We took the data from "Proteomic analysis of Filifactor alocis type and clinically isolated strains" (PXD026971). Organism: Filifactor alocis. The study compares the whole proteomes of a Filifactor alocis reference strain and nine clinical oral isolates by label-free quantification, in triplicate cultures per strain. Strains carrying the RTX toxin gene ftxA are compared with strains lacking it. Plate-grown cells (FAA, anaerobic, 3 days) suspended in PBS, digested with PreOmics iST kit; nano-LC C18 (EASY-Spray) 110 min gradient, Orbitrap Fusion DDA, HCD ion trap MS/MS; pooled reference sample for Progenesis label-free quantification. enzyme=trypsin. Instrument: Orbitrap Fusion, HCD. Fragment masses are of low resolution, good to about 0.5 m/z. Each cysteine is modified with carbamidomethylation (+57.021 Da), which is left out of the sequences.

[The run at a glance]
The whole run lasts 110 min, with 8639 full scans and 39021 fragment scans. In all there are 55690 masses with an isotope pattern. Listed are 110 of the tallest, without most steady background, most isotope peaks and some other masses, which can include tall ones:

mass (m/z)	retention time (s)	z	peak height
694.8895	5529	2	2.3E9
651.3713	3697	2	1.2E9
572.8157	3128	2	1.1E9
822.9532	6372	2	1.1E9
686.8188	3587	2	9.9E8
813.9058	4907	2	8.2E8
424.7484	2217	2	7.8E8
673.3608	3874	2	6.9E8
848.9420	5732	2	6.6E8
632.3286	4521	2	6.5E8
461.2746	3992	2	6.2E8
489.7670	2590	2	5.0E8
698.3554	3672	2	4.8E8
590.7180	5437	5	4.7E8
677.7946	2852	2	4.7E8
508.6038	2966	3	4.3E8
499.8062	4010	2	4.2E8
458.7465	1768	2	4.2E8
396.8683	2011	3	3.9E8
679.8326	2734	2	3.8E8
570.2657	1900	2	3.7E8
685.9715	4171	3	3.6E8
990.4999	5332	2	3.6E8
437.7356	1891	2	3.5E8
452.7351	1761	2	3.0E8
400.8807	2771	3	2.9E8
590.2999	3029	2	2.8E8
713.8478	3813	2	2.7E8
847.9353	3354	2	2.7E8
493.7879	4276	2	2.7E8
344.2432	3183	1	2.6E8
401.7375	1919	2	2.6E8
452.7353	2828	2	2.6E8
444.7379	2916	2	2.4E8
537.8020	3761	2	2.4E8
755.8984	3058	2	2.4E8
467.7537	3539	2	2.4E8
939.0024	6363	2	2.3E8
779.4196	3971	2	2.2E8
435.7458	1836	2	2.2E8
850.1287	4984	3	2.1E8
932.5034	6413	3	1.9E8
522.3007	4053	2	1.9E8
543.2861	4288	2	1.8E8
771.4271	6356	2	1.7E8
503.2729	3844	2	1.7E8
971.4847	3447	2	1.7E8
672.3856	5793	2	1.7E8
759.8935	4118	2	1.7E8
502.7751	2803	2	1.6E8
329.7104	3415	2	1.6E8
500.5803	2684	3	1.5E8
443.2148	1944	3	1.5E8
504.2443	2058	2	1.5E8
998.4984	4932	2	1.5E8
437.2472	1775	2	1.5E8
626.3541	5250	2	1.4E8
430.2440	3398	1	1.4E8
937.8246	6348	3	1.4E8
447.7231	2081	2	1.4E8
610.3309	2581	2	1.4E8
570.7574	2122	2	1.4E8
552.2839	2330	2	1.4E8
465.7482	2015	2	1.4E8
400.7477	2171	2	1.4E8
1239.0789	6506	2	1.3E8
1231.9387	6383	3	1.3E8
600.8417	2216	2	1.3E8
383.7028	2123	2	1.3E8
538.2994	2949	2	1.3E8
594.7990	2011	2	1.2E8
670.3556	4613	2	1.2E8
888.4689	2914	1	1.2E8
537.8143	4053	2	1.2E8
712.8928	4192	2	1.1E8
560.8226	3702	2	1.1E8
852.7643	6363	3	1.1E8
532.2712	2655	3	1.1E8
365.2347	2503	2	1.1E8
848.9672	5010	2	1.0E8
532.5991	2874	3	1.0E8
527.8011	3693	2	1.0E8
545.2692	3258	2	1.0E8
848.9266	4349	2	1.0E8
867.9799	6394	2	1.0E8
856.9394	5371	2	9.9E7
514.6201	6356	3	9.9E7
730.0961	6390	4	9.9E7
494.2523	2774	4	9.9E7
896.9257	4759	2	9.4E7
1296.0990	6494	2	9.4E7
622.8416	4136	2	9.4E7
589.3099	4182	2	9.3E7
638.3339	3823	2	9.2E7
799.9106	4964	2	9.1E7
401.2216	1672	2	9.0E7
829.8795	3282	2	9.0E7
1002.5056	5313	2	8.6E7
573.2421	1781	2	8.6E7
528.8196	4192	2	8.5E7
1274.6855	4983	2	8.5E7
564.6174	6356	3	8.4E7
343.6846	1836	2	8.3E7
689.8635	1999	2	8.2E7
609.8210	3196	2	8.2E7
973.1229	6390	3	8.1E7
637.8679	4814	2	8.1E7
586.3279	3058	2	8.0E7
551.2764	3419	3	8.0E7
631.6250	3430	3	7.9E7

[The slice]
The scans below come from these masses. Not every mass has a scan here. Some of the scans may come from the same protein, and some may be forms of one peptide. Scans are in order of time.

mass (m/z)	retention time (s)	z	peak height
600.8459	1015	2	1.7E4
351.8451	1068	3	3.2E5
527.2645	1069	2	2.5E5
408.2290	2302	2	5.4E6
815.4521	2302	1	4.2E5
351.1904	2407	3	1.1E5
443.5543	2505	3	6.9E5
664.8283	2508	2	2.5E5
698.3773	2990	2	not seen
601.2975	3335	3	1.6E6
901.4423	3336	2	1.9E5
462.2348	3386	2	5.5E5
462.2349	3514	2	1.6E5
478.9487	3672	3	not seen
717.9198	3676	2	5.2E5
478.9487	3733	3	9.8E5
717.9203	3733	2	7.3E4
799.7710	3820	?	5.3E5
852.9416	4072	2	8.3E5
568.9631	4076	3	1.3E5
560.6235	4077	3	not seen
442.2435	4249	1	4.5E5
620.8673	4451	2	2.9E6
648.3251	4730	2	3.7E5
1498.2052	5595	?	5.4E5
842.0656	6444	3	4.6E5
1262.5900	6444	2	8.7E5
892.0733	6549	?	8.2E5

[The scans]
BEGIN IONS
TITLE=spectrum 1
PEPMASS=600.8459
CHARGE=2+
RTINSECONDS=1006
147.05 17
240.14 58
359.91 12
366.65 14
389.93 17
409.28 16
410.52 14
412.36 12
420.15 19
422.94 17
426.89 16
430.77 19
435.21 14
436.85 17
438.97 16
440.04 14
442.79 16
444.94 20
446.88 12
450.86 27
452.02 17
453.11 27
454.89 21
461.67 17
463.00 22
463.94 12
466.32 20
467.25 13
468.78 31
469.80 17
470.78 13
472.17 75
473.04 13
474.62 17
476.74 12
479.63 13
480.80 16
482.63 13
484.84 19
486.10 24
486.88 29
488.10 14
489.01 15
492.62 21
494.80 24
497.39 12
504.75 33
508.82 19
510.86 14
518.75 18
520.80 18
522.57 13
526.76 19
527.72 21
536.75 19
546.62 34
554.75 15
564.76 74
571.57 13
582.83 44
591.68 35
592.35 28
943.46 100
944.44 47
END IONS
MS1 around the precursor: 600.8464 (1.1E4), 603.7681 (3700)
Peptide: unidentified

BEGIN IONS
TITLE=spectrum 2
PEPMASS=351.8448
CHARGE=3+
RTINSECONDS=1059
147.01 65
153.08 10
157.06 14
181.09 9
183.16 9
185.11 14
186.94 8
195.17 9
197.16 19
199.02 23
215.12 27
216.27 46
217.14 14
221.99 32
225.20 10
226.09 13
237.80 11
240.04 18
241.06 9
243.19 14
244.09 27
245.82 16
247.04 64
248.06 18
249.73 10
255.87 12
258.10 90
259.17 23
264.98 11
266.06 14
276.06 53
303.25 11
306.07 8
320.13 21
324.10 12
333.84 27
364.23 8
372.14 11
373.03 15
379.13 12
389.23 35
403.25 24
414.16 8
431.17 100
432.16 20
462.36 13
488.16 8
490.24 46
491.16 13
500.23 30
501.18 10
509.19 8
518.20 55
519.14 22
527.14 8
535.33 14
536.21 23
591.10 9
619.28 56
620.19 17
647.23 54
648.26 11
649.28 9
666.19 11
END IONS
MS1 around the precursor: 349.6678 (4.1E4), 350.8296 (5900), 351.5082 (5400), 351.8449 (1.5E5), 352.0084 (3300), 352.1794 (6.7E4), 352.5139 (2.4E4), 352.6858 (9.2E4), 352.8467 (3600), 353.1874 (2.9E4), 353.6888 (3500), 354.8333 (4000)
Peptide: EYRSEIEK
Conf.: 0.99
Alternative assignments: none
From: Aspartate-semialdehyde dehydrogenase (asd, D6GSA1)
Explained peaks: 147.01: y1, 225.20: b3(2+), 276.06: y2, 303.25: y5(2+), 372.14: y3-NH3 or y6-H2O(2+), 389.23: y3, 431.17: b3-H2O, 518.20: y4, 519.14: y4 13C, 536.21: b4

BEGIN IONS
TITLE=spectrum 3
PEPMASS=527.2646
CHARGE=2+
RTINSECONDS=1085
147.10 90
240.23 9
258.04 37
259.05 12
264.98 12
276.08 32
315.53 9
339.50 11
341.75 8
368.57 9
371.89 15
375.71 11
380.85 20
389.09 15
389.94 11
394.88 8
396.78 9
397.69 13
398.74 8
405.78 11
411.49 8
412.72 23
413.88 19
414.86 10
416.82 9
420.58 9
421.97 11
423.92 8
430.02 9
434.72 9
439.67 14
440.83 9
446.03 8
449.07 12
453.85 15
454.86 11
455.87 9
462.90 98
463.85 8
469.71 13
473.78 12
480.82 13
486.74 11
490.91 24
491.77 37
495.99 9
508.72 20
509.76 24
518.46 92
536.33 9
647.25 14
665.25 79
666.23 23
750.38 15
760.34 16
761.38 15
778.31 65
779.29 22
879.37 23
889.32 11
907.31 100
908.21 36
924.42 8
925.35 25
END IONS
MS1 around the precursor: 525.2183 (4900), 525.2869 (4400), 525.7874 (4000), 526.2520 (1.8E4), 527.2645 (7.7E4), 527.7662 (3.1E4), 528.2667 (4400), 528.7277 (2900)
Same neutral mass as scan 2, at another charge and at about the same time. The peaks in common include scan 2's b4, y1, y2 and y3.
Peptide: EYRSEIEK
Conf.: 0.99
Alternative assignments: none
From: Aspartate-semialdehyde dehydrogenase (asd, D6GSA1)
Explained peaks: 147.10: y1, 258.04: y2-H2O, 264.98: a2, 276.08: y2, 389.09: y3, 449.07: b3, 462.90: y7(2+), 518.46: precursor-H2O(2+), 536.33: b4, 647.25: b5-H2O, 665.25: b5, 666.23: b5 13C, 760.34: b6-H2O, 761.38: y6, 778.31: b6, 779.29: b6 13C, 879.37: a7, 889.32: b7-H2O, 907.31: b7, 908.21: b7 13C, 924.42: y7

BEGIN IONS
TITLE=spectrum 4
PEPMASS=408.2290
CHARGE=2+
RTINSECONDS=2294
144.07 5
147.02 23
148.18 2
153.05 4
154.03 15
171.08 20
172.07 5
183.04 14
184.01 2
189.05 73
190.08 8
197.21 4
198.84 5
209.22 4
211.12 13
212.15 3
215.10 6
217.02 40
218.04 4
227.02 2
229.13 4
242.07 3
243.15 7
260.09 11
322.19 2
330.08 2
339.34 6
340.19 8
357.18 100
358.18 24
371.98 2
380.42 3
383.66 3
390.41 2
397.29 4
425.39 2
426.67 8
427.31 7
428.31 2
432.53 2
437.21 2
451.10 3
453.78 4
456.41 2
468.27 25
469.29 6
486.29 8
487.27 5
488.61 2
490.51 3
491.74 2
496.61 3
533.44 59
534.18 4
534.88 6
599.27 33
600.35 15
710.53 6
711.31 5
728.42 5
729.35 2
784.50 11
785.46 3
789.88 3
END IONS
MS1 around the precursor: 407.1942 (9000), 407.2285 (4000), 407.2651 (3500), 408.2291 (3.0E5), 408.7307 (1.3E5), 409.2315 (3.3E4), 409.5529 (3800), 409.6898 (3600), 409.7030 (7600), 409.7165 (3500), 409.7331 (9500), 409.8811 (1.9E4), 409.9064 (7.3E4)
Peptide: SELEPLK
Conf.: 0.99
Alternative assignments: none
From: Aspartate-semialdehyde dehydrogenase (asd, D6GSA1)
Explained peaks: 147.02: y1, 189.05: a2, 217.02: b2, 242.07: y2-H2O, 243.15: y2-NH3, 260.09: y2, 330.08: b3, 340.19: y3-NH3, 357.18: y3, 358.18: y3 13C, 468.27: y4-H2O, 486.29: y4, 599.27: y5, 600.35: y5 13C, 728.42: y6, 729.35: y6 13C

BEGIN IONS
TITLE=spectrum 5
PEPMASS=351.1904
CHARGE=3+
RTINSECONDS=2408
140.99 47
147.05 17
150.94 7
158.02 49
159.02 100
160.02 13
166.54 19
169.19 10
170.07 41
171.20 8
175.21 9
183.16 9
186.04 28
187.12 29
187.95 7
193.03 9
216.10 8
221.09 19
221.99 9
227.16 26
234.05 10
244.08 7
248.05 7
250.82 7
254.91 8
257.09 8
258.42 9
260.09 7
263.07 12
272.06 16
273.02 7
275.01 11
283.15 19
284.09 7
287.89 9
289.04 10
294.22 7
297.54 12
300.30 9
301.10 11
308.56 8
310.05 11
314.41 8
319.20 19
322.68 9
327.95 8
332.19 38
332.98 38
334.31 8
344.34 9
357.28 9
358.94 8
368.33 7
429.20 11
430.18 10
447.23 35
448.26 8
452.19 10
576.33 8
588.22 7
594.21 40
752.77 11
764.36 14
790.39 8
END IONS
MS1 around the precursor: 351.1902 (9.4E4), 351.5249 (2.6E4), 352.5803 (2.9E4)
Peptide: IWGTFDGKK
Conf.: 0.98
Alternative assignments: none
From: Aspartate-semialdehyde dehydrogenase (asd, D6GSA1)
Explained peaks: 147.05: y1, 159.02: imm W, 166.54: y3(2+), 272.06: a2, 294.22: b5-H2O(2+), 297.54: y5(2+), 332.19: y3, 357.28: b3, 447.23: y4, 448.26: y4 13C, 576.33: y5-H2O, 594.21: y5

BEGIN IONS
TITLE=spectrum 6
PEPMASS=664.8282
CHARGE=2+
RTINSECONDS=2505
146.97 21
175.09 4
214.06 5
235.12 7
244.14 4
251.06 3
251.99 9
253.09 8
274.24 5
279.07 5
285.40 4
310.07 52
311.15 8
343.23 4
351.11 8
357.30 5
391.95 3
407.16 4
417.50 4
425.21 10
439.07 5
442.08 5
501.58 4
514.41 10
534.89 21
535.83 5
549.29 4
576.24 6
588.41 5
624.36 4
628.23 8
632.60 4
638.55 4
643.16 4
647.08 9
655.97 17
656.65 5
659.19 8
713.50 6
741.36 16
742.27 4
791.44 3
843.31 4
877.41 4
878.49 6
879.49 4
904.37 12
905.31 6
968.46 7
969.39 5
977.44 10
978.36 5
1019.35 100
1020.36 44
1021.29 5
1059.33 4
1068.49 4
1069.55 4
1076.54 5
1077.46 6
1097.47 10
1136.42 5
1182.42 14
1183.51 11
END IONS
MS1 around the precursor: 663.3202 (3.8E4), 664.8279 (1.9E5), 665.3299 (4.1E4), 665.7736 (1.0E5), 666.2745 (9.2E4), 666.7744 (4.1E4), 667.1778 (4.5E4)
Peptide: LREDNIYDYK
Conf.: 0.99
Alternative assignments: none
From: Aspartate-semialdehyde dehydrogenase (asd, D6GSA1)
Explained peaks: 146.97: y1, 251.99: b2-H2O, 310.07: y2, 351.11: y5(2+), 407.16: y3-H2O, 425.21: y3, 514.41: b4, 628.23: b5, 655.97: precursor-H2O(2+), 741.36: b6, 742.27: b6 13C, 904.37: b7, 905.31: b7 13C, 1019.35: b8, 1020.36: b8 13C, 1059.33: y8, 1182.42: b9, 1183.51: b9 13C

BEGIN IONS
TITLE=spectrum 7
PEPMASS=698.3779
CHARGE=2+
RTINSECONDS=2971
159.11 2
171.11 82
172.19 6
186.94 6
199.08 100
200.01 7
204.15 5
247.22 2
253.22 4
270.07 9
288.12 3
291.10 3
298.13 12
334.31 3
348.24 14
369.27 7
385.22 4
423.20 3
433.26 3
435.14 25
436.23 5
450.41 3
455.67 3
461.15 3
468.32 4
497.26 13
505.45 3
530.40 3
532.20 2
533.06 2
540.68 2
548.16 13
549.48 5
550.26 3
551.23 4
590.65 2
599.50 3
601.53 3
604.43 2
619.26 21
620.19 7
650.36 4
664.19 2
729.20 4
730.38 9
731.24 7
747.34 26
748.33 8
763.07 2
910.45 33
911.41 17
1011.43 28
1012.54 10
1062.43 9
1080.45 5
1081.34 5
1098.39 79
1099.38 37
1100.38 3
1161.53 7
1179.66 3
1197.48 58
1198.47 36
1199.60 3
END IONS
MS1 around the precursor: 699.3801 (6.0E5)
Peptide: VVVSTYQAISGSGK
Conf.: 0.99
Alternative assignments: none
From: Aspartate-semialdehyde dehydrogenase (asd, D6GSA1)
Explained peaks: 171.11: a2, 186.94: y2-NH3, 199.08: b2, 204.15: y2, 270.07: a3, 291.10: y3, 298.13: b3, 348.24: y4, 385.22: b4, 435.14: y5, 436.23: y5 13C, 455.67: y9(2+), 468.32: b5-H2O, 497.26: y10-H2O(2+), 548.16: y6, 619.26: y7, 620.19: y7 13C, 730.38: y8-NH3, 747.34: y8, 748.33: y8 13C, 910.45: y9, 911.41: y9 13C, 1011.43: y10, 1012.54: y10 13C, 1080.45: y11-H2O, 1098.39: y11, 1099.38: y11 13C, 1197.48: y12, 1198.47: y12 13C

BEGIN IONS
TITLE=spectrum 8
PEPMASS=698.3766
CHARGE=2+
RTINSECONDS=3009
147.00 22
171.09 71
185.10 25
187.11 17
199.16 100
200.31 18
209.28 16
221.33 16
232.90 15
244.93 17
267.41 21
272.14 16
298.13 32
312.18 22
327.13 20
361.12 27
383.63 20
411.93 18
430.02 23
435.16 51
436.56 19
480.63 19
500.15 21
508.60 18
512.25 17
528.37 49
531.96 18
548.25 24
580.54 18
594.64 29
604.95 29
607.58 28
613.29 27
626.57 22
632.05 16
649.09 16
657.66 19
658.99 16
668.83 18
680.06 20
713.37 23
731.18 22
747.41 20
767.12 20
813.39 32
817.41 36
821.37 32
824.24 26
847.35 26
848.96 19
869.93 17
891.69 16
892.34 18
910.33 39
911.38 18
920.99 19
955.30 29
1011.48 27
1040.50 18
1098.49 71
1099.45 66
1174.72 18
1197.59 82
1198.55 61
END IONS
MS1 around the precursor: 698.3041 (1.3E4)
The same precursor as scan 7. Recurring here: that scan's b3, y5, y6, y8, y9, y10, y11 and y12.
Peptide: VVVSTYQAISGSGK
Conf.: 0.99
Alternative assignments: none
From: Aspartate-semialdehyde dehydrogenase (asd, D6GSA1)
Explained peaks: 147.00: y1, 171.09: a2, 187.11: y2-NH3, 199.16: b2, 298.13: b3, 435.16: y5, 548.25: y6, 747.41: y8, 910.33: y9, 911.38: y9 13C, 1011.48: y10, 1098.49: y11, 1197.59: y12, 1198.55: y12 13C

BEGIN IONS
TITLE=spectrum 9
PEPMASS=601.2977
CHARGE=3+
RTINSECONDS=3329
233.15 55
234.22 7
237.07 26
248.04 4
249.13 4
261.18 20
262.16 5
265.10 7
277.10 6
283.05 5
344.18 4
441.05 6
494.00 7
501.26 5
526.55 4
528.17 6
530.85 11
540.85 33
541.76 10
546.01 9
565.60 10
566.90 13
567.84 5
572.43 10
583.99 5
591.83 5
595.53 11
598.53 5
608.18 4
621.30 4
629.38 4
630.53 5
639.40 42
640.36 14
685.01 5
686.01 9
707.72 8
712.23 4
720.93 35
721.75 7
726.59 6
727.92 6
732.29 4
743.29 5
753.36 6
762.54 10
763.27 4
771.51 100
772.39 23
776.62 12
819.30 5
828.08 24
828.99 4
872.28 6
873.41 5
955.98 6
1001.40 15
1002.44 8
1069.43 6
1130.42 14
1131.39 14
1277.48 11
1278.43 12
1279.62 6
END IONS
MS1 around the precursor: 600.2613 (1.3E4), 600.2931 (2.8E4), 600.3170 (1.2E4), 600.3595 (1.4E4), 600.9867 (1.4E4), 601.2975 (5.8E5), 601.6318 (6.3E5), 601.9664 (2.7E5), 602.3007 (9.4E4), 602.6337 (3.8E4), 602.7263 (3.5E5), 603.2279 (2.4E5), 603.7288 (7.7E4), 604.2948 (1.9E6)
Peptide: FLTYFEEENRPQTK
Conf.: 0.99
Alternative assignments: none
From: Aspartate-semialdehyde dehydrogenase (asd, D6GSA1)
Explained peaks: 233.15: a2, 237.07: y4(2+), 248.04: y2, 261.18: b2, 344.18: b3-H2O, 501.26: y8(2+), 565.60: y9(2+), 595.53: precursor-H2O(3+), 629.38: y5, 639.40: y10(2+), 720.93: y11(2+), 743.29: y6, 762.54: y12-H2O(2+), 771.51: y12(2+), 828.08: y13(2+), 872.28: y7, 1001.40: y8, 1002.44: y8 13C, 1130.42: y9, 1277.48: y10

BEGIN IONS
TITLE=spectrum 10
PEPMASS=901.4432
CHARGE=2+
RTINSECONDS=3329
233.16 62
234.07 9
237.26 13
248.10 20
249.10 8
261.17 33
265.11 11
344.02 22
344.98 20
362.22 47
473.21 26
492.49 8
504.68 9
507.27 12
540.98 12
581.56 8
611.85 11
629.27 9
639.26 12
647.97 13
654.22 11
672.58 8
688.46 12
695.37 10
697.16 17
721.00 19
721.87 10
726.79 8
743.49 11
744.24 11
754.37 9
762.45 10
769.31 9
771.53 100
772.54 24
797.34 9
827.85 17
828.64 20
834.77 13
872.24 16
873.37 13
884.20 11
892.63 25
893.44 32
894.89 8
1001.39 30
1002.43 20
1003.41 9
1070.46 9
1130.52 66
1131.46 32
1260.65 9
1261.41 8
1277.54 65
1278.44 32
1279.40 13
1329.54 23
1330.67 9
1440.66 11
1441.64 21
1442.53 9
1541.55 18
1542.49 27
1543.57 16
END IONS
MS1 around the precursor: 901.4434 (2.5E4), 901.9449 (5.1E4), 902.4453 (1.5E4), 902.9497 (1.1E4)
The same neutral mass as scan 9, in a different charge state and at about the same time. Recurring here: that scan's y6, y8, y9, y10, y10(2+), y11(2+), y12(2+) and y13(2+).
Peptide: FLTYFEEENRPQTK
Conf.: 0.99
Alternative assignments: none
From: Aspartate-semialdehyde dehydrogenase (asd, D6GSA1)
Explained peaks: 233.16: a2, 248.10: y2, 261.17: b2, 362.22: b3, 473.21: y4, 507.27: b4-H2O, 629.27: y5, 639.26: y10(2+), 654.22: b5-H2O, 721.00: y11(2+), 743.49: y6, 771.53: y12(2+), 827.85: y13(2+), 892.63: precursor-H2O(2+), 1001.39: y8, 1002.43: y8 13C, 1130.52: y9, 1131.46: y9 13C, 1277.54: y10, 1278.44: y10 13C, 1329.54: b10, 1330.67: b10 13C, 1440.66: y11, 1541.55: y12

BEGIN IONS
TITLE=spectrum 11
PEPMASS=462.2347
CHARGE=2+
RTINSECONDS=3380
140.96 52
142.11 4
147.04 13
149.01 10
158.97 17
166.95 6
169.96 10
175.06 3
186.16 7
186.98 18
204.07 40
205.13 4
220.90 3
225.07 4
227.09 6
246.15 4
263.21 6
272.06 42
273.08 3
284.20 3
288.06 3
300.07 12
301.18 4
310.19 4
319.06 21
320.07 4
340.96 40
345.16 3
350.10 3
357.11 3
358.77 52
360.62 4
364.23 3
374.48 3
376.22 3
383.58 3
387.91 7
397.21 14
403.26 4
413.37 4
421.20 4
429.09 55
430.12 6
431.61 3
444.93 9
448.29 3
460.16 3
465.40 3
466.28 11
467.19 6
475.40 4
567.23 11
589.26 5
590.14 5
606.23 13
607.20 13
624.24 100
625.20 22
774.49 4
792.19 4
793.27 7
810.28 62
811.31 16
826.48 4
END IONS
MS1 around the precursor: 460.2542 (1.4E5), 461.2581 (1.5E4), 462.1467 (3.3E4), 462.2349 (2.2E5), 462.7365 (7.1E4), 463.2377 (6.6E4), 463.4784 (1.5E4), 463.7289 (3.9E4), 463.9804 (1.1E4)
Against scan 5, this peptide measures about 128.09 Da lighter. Shared peaks include scan 5's b3 and y1. Moved by the same mass: that scan's y3 to 204.07 (y2 here), y4 to 319.06 (y3 here), y5 to 466.28 (y4 here).
Peptide: IWGTFDGK
Conf.: 0.99
Alternative assignments: none
From: Aspartate-semialdehyde dehydrogenase (asd, D6GSA1)
Explained peaks: 147.04: y1, 158.97: imm W, 186.16: y2-H2O, 186.98: y2-NH3, 204.07: y2, 272.06: a2, 300.07: b2, 319.06: y3, 357.11: b3, 466.28: y4, 567.23: y5, 606.23: y6-H2O, 607.20: y6-NH3, 624.24: y6, 625.20: y6 13C, 793.27: y7-NH3, 810.28: y7, 811.31: y7 13C

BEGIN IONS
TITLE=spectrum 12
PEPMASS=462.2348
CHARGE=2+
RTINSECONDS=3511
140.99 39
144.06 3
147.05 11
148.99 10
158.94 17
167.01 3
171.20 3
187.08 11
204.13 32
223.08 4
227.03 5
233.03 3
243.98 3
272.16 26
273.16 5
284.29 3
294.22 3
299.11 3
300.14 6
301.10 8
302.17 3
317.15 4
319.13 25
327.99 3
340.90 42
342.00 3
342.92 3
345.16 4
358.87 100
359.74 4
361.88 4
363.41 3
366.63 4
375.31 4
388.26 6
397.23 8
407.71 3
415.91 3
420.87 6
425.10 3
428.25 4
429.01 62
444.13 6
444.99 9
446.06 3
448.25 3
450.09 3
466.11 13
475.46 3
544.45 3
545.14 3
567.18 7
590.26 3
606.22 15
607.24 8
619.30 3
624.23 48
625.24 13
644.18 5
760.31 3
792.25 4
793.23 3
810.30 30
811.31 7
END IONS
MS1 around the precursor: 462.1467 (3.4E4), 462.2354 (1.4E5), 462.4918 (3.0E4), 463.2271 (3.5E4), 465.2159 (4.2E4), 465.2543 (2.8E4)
The same precursor as scan 11, but 2 min later. Shared peaks include that scan's b2, y1, y2, y3, y4, y5, y6 and y7.
Peptide: IWGTFDGK
Conf.: 0.99
Alternative assignments: none
From: Aspartate-semialdehyde dehydrogenase (asd, D6GSA1)
Explained peaks: 147.05: y1, 158.94: imm W, 187.08: y2-NH3, 204.13: y2, 272.16: a2, 300.14: b2, 301.10: y3-H2O, 319.13: y3, 448.25: y4-H2O, 466.11: y4, 567.18: y5, 606.22: y6-H2O, 624.23: y6, 625.24: y6 13C, 810.30: y7, 811.31: y7 13C

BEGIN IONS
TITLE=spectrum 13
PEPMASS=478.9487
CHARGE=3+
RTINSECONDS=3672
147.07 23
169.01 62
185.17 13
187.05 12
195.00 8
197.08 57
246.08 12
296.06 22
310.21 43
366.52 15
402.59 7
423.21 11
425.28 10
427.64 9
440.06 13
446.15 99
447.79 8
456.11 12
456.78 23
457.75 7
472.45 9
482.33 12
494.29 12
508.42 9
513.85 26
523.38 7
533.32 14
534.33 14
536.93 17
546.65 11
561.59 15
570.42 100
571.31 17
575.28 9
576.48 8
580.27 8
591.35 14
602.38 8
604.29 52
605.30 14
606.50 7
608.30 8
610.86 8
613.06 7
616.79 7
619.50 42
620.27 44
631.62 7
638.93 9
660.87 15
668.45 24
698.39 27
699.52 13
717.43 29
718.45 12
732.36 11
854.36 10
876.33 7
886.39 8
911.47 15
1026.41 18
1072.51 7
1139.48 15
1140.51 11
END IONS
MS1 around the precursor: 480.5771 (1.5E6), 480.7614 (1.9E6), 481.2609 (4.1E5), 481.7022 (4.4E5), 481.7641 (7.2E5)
Peptide: VPVLDGHLATVSVK
Conf.: 0.99
Alternative assignments: none
From: Aspartate-semialdehyde dehydrogenase (asd, D6GSA1)
Explained peaks: 147.07: y1, 169.01: a2, 197.08: b2, 246.08: y2, 296.06: b3, 427.64: y8(2+), 446.15: y13(3+), 456.11: y9(2+), 513.85: y10(2+), 533.32: y5, 570.42: y11(2+), 604.29: y6, 605.30: y6 13C, 610.86: y12-H2O(2+), 620.27: y12(2+), 668.45: y13(2+), 717.43: y7, 718.45: y7 13C, 854.36: y8, 911.47: y9, 1026.41: y10, 1139.48: y11, 1140.51: y11 13C

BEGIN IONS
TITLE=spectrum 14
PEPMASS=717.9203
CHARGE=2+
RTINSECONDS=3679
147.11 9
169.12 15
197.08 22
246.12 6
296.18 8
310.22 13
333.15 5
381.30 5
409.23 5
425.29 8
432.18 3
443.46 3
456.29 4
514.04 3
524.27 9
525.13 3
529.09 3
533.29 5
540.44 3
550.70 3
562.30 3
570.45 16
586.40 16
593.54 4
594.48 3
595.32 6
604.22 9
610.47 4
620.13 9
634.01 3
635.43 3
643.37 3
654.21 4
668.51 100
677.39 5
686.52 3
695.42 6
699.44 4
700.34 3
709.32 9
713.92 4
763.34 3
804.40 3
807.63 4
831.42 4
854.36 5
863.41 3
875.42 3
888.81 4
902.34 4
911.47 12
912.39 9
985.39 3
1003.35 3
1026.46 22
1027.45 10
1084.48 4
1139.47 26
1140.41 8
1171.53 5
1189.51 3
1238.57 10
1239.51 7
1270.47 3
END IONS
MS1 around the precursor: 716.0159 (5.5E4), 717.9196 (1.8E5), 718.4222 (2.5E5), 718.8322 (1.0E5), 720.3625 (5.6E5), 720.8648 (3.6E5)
The same neutral mass as scan 13, at another charge and at about the same time. The peaks in common include scan 13's y8, y9, y9(2+), y10, y11, y11(2+), y12(2+) and y13(2+).
Peptide: VPVLDGHLATVSVK
Conf.: 0.99
Alternative assignments: none
From: Aspartate-semialdehyde dehydrogenase (asd, D6GSA1)
Explained peaks: 147.11: y1, 169.12: a2, 197.08: b2, 246.12: y2, 296.18: b3, 333.15: y3, 381.30: a4, 409.23: b4, 432.18: y4, 456.29: y9(2+), 524.27: b5, 525.13: b5 13C, 533.29: y5, 570.45: y11(2+), 586.40: y6-H2O or b12-H2O(2+), 604.22: y6, 620.13: y12(2+), 668.51: y13(2+), 699.44: y7-H2O, 831.42: b8, 854.36: y8, 902.34: b9, 911.47: y9, 1003.35: b10, 1026.46: y10, 1027.45: y10 13C, 1084.48: b11-H2O, 1139.47: y11, 1140.41: y11 13C, 1171.53: b12-H2O, 1189.51: b12, 1238.57: y12, 1239.51: y12 13C

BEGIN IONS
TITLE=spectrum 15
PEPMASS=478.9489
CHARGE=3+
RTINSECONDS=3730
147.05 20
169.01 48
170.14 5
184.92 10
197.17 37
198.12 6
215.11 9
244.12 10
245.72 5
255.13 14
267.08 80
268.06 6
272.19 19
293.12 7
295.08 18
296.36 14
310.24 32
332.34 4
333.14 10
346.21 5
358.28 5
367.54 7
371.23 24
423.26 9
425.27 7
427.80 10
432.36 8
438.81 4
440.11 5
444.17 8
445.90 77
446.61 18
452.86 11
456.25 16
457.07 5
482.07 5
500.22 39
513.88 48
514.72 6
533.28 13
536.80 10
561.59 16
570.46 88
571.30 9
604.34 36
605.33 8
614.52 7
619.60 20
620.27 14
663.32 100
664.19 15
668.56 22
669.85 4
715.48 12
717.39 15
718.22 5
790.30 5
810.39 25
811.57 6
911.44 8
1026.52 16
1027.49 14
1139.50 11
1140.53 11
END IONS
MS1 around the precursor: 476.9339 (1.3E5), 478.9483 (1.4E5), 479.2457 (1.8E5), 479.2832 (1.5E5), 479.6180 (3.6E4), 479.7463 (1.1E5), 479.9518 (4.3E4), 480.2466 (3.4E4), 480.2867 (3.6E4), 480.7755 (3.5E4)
The same precursor as scan 13. Shared peaks include scan 13's y9(2+), y10, y10(2+), y11, y11(2+), y12(2+), y13(2+) and y13(3+).
Peptide: VPVLDGHLATVSVK
Conf.: 0.99
Alternative assignments: none
From: Aspartate-semialdehyde dehydrogenase (asd, D6GSA1)
Explained peaks: 147.05: y1, 169.01: a2, 197.17: b2, 267.08: y5(2+), 333.14: y3, 427.80: y8(2+), 432.36: y4, 445.90: y13(3+), 456.25: y9(2+), 513.88: y10(2+), 533.28: y5, 570.46: y11(2+), 604.34: y6, 605.33: y6 13C, 620.27: y12(2+), 668.56: y13(2+), 717.39: y7, 911.44: y9, 1026.52: y10, 1139.50: y11

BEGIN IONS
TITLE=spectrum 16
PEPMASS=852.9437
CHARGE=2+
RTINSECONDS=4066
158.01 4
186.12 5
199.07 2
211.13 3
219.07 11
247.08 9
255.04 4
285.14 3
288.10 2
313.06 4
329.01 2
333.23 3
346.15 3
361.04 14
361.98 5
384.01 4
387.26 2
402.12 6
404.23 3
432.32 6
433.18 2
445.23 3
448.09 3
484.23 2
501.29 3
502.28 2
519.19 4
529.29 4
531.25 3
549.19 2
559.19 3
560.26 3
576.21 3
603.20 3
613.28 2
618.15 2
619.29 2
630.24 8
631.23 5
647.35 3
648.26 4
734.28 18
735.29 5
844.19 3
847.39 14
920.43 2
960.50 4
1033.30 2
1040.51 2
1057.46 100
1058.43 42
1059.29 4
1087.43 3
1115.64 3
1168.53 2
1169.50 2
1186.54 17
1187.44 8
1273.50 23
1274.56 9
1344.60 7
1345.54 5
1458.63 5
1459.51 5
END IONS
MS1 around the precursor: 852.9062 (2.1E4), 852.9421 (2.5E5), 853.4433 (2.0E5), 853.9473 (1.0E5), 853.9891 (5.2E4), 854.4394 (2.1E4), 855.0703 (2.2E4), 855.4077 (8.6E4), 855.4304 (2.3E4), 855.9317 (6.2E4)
Peptide: FVNASEPIISAQCIR
Conf.: 0.99
Alternative assignments: none
From: Aspartate-semialdehyde dehydrogenase (asd, D6GSA1)
Explained peaks: 158.01: y1-NH3, 219.07: a2, 247.08: b2, 288.10: y2, 333.23: a3, 361.04: b3, 361.98: b3 13C, 404.23: a4, 448.09: y3, 501.29: b5-H2O, 519.19: b5, 529.29: y9(2+), 559.19: y4-NH3, 576.21: y4, 630.24: b6-H2O or y5-NH3, 647.35: y5, 648.26: b6, 734.28: y6, 735.29: y6 13C, 847.39: y7, 960.50: y8, 1057.46: y9, 1168.53: y10-H2O, 1186.54: y10, 1187.44: y10 13C, 1273.50: y11, 1274.56: y11 13C, 1344.60: y12, 1345.54: y12 13C, 1458.63: y13, 1459.51: y13 13C

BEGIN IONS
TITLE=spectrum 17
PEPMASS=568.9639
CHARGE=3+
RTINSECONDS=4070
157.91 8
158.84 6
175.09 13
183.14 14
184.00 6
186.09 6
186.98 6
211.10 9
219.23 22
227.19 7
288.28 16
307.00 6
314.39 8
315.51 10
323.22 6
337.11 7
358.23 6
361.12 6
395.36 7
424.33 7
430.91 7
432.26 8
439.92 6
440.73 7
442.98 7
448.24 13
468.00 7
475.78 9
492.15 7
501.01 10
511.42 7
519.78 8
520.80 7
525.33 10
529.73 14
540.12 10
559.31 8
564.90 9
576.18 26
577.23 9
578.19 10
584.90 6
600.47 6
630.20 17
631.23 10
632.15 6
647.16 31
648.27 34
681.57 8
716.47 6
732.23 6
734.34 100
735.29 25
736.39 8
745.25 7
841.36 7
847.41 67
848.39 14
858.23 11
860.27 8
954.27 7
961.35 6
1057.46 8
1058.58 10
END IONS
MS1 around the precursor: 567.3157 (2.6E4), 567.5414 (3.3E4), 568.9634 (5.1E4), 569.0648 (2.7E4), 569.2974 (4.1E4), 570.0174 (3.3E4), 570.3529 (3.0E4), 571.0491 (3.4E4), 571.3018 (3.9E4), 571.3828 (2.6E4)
Same neutral mass as scan 16, in a different charge state and at about the same time. The peaks in common include that scan's b6, y2, y3, y4, y5, y6, y7 and y9.
Peptide: FVNASEPIISAQCIR
Conf.: 0.99
Alternative assignments: none
From: Aspartate-semialdehyde dehydrogenase (asd, D6GSA1)
Explained peaks: 175.09: y1, 288.28: y2, 361.12: b3, 424.33: y7(2+), 432.26: b4, 448.24: y3, 529.73: b10(2+) or y9(2+), 559.31: y4-NH3, 576.18: y4, 577.23: y4 13C, 630.20: b6-H2O or y5-NH3, 647.16: y5, 648.27: b6, 734.34: y6, 735.29: y6 13C, 745.25: b7, 841.36: b8-NH3, 847.41: y7, 848.39: y7 13C, 1057.46: y9, 1058.58: b10

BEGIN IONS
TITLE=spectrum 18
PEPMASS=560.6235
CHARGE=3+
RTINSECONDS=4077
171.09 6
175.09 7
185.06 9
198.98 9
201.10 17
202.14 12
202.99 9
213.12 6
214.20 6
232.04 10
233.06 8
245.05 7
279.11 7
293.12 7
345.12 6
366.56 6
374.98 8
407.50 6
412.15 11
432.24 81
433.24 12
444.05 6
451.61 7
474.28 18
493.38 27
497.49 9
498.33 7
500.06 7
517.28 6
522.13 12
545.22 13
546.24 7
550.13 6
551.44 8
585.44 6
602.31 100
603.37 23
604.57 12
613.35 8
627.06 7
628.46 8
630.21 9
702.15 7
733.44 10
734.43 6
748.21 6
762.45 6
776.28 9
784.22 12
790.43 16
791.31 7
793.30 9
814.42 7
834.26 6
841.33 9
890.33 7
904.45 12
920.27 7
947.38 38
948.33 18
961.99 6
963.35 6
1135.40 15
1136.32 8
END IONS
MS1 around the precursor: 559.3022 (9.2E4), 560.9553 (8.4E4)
Peptide: LDRDLYNGMGISIGR
Conf.: 0.99
Alternative assignments: none
From: Aspartate-semialdehyde dehydrogenase (asd, D6GSA1)
Explained peaks: 175.09: y1, 201.10: a2, 232.04: y2, 345.12: y3, 432.24: y4, 433.24: y4 13C, 474.28: b8(2+), 500.06: b4, 545.22: y5, 602.31: y6, 603.37: y6 13C, 613.35: b5, 733.44: y7, 776.28: b6, 784.22: y14(2+), 790.43: y8, 791.31: y8 13C, 890.33: b7, 904.45: y9, 947.38: b8, 948.33: b8 13C, 1135.40: b10, 1136.32: b10 13C

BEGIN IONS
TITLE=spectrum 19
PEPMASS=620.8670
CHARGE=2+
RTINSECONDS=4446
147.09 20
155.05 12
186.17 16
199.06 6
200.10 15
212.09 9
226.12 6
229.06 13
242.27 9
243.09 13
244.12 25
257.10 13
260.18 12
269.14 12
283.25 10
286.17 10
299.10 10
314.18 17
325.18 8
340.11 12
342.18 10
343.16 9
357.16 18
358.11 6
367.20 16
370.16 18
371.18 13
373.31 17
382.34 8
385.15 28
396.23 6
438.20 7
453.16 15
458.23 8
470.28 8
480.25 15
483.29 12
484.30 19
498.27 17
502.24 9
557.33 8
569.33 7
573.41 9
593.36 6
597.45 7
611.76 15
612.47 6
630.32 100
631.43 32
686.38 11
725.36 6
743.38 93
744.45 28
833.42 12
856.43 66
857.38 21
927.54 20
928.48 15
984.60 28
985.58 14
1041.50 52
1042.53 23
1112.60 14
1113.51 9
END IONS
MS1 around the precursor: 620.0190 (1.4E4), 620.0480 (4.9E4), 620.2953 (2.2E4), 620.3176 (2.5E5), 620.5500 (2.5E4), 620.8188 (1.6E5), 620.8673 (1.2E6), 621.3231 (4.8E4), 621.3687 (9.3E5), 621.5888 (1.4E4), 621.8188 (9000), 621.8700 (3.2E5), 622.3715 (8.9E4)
Peptide: GAAGGALLGAELLK
Conf.: 0.99
Alternative assignments: none
From: Aspartate-semialdehyde dehydrogenase (asd, D6GSA1)
Explained peaks: 147.09: y1, 200.10: b3, 229.06: a4, 257.10: b4, 260.18: y2, 286.17: a5, 314.18: b5, 357.16: a6, 367.20: b6-H2O, 373.31: y3, 385.15: b6, 470.28: a7, 480.25: b7-H2O, 484.30: y4-H2O, 498.27: b7, 502.24: y4, 573.41: y5, 593.36: b8-H2O, 611.76: precursor-H2O(2+), 630.32: y6, 631.43: y6 13C, 725.36: y7-H2O, 743.38: y7, 744.45: y7 13C, 856.43: y8, 857.38: y8 13C, 927.54: y9, 984.60: y10, 985.58: y10 13C, 1041.50: y11, 1042.53: y11 13C, 1112.60: y12, 1113.51: y12 13C

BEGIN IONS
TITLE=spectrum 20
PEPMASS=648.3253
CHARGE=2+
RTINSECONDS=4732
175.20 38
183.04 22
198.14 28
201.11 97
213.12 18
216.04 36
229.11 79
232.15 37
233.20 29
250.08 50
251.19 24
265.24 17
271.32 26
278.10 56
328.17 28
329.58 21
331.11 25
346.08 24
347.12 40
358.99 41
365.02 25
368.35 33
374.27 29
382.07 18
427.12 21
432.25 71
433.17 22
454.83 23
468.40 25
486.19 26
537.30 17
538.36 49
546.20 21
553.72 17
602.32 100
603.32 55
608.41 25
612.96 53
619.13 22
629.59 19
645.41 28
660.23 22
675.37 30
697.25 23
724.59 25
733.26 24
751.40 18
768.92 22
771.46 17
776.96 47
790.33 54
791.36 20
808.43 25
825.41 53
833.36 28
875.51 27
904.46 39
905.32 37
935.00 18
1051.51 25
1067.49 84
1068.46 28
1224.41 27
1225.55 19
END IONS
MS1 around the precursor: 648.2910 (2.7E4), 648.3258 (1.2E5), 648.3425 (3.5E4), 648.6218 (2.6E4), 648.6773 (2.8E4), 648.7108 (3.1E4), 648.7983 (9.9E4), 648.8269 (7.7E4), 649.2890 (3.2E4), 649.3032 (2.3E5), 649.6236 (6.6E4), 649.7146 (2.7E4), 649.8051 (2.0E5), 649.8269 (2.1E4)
Against scan 18, the neutral mass is about 384.21 Da lighter. The peaks in common include that scan's y1, y2, y4, y6, y8 and y9. Shifted by that mass: scan 18's b5 to 229.11 (b2 here), b10 to 751.40 (b7 here).
Peptide: DLYNGMGISIGR
Conf.: 0.99
Alternative assignments: none
From: Aspartate-semialdehyde dehydrogenase (asd, D6GSA1)
Explained peaks: 175.20: y1, 201.11: a2, 229.11: b2, 232.15: y2, 328.17: y3-NH3, 432.25: y4, 433.17: y4 13C, 546.20: b5-NH3, 602.32: y6, 733.26: b7-H2O or y7, 751.40: b7, 790.33: y8, 791.36: y8 13C, 904.46: y9, 1067.49: y10, 1068.46: y10 13C

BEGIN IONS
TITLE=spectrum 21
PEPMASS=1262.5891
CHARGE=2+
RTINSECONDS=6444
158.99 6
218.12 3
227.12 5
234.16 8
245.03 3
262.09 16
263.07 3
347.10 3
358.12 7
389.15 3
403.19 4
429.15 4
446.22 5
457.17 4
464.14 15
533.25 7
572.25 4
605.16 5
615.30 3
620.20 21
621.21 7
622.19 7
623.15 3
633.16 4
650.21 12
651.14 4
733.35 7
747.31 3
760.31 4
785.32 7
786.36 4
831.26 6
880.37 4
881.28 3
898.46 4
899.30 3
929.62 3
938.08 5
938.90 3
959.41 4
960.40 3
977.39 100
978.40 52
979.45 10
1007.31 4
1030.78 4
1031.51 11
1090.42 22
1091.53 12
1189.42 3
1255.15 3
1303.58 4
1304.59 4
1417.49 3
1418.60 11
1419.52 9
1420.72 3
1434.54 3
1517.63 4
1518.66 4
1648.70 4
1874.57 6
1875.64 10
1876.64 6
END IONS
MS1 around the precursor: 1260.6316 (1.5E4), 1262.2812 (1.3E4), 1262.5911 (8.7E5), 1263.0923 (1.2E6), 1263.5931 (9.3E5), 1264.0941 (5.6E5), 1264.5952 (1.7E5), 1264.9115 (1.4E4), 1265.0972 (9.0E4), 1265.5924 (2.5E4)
Peptide: NFSDWPEMVDNVIPFISGEEAK
Conf.: 0.99
Alternative assignments: none
From: Aspartate-semialdehyde dehydrogenase (asd, D6GSA1)
Explained peaks: 158.99: imm W, 218.12: y2, 234.16: a2, 245.03: b2-NH3, 262.09: b2, 347.10: y3, 446.22: b4-H2O, 464.14: b4, 533.25: y5, 620.20: y6, 621.21: y6 13C, 622.19: a5, 633.16: b5-NH3, 650.21: b5, 651.14: b5 13C, 733.35: y7, 747.31: b6, 880.37: y8, 938.08: y17(2+), 959.41: y9-H2O, 977.39: y9, 978.40: y9 13C, 1007.31: b8, 1090.42: y10, 1091.53: y10 13C, 1303.58: y12, 1304.59: y12 13C, 1417.49: b12-NH3, 1418.60: y13, 1419.52: y13 13C, 1434.54: b12, 1517.63: y14, 1518.66: y14 13C, 1648.70: y15

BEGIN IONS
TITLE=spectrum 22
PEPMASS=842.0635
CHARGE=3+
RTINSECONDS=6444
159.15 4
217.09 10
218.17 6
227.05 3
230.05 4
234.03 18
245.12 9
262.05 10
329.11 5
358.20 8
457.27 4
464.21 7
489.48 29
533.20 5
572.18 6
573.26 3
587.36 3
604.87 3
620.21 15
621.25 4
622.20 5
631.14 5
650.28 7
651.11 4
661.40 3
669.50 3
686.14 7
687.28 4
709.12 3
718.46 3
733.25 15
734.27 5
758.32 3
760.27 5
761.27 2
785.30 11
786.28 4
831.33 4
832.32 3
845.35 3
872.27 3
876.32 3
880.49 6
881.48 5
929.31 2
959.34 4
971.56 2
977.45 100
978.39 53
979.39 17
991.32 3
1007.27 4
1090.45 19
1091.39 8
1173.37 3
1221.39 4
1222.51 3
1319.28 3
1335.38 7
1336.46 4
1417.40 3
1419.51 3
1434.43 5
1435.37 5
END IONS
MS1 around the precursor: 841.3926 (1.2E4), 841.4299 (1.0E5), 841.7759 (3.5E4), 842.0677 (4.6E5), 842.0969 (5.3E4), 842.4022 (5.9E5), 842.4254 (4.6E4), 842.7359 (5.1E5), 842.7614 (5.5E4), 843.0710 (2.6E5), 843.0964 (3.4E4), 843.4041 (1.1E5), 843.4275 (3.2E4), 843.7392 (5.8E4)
Same neutral mass as scan 21, at another charge and at about the same time. Recurring here: that scan's b5, b8, b12, y5, y6, y7, y9 and y10.
Peptide: NFSDWPEMVDNVIPFISGEEAK
Conf.: 0.99
Alternative assignments: none
From: Aspartate-semialdehyde dehydrogenase (asd, D6GSA1)
Explained peaks: 159.15: imm W, 234.03: a2, 245.12: b2-NH3, 262.05: b2, 329.11: y3-H2O, 464.21: b4, 489.48: y9(2+), 533.20: y5, 620.21: y6, 621.25: y6 13C, 650.28: b5, 733.25: y7, 734.27: y7 13C, 876.32: b7, 959.34: y9-H2O, 977.45: y9, 978.39: y9 13C, 1007.27: b8, 1090.45: y10, 1091.39: y10 13C, 1221.39: b10, 1222.51: b10 13C, 1335.38: b11, 1336.46: b11 13C, 1434.43: b12, 1435.37: b12 13C

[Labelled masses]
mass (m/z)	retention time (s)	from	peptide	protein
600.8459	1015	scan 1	unlabelled	-
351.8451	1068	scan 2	EYRSEIEK	asd
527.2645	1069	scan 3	EYRSEIEK	asd
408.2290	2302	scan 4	SELEPLK	asd
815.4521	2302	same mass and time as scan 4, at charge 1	SELEPLK	asd
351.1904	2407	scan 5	IWGTFDGKK	asd
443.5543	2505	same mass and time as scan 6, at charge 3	LREDNIYDYK	asd
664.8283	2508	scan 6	LREDNIYDYK	asd
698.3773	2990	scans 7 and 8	VVVSTYQAISGSGK	asd
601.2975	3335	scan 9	FLTYFEEENRPQTK	asd
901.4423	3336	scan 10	FLTYFEEENRPQTK	asd
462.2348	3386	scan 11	IWGTFDGK	asd
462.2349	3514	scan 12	IWGTFDGK	asd
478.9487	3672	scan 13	VPVLDGHLATVSVK	asd
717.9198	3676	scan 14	VPVLDGHLATVSVK	asd
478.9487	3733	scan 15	VPVLDGHLATVSVK	asd
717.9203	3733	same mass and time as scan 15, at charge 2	VPVLDGHLATVSVK	asd
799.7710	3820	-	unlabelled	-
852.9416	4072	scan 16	FVNASEPIISAQCIR	asd
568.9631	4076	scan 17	FVNASEPIISAQCIR	asd
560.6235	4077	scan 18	LDRDLYNGMGISIGR	asd
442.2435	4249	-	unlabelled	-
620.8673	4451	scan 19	GAAGGALLGAELLK	asd
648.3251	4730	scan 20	DLYNGMGISIGR	asd
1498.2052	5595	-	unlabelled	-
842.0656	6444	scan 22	NFSDWPEMVDNVIPFISGEEAK	asd
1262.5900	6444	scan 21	NFSDWPEMVDNVIPFISGEEAK	asd
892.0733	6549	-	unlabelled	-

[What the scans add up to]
- Scans 2, 3, 4, 5, 6, 7, 8, 9, 10, 11, 12, 13, 14, 15, 16, 17, 18, 19, 20, 21 and 22: 13 peptides of Aspartate-semialdehyde dehydrogenase (asd, D6GSA1). These scans cover residues 177-257, 273-280, 290-328 and 339-352 of its 358 residues.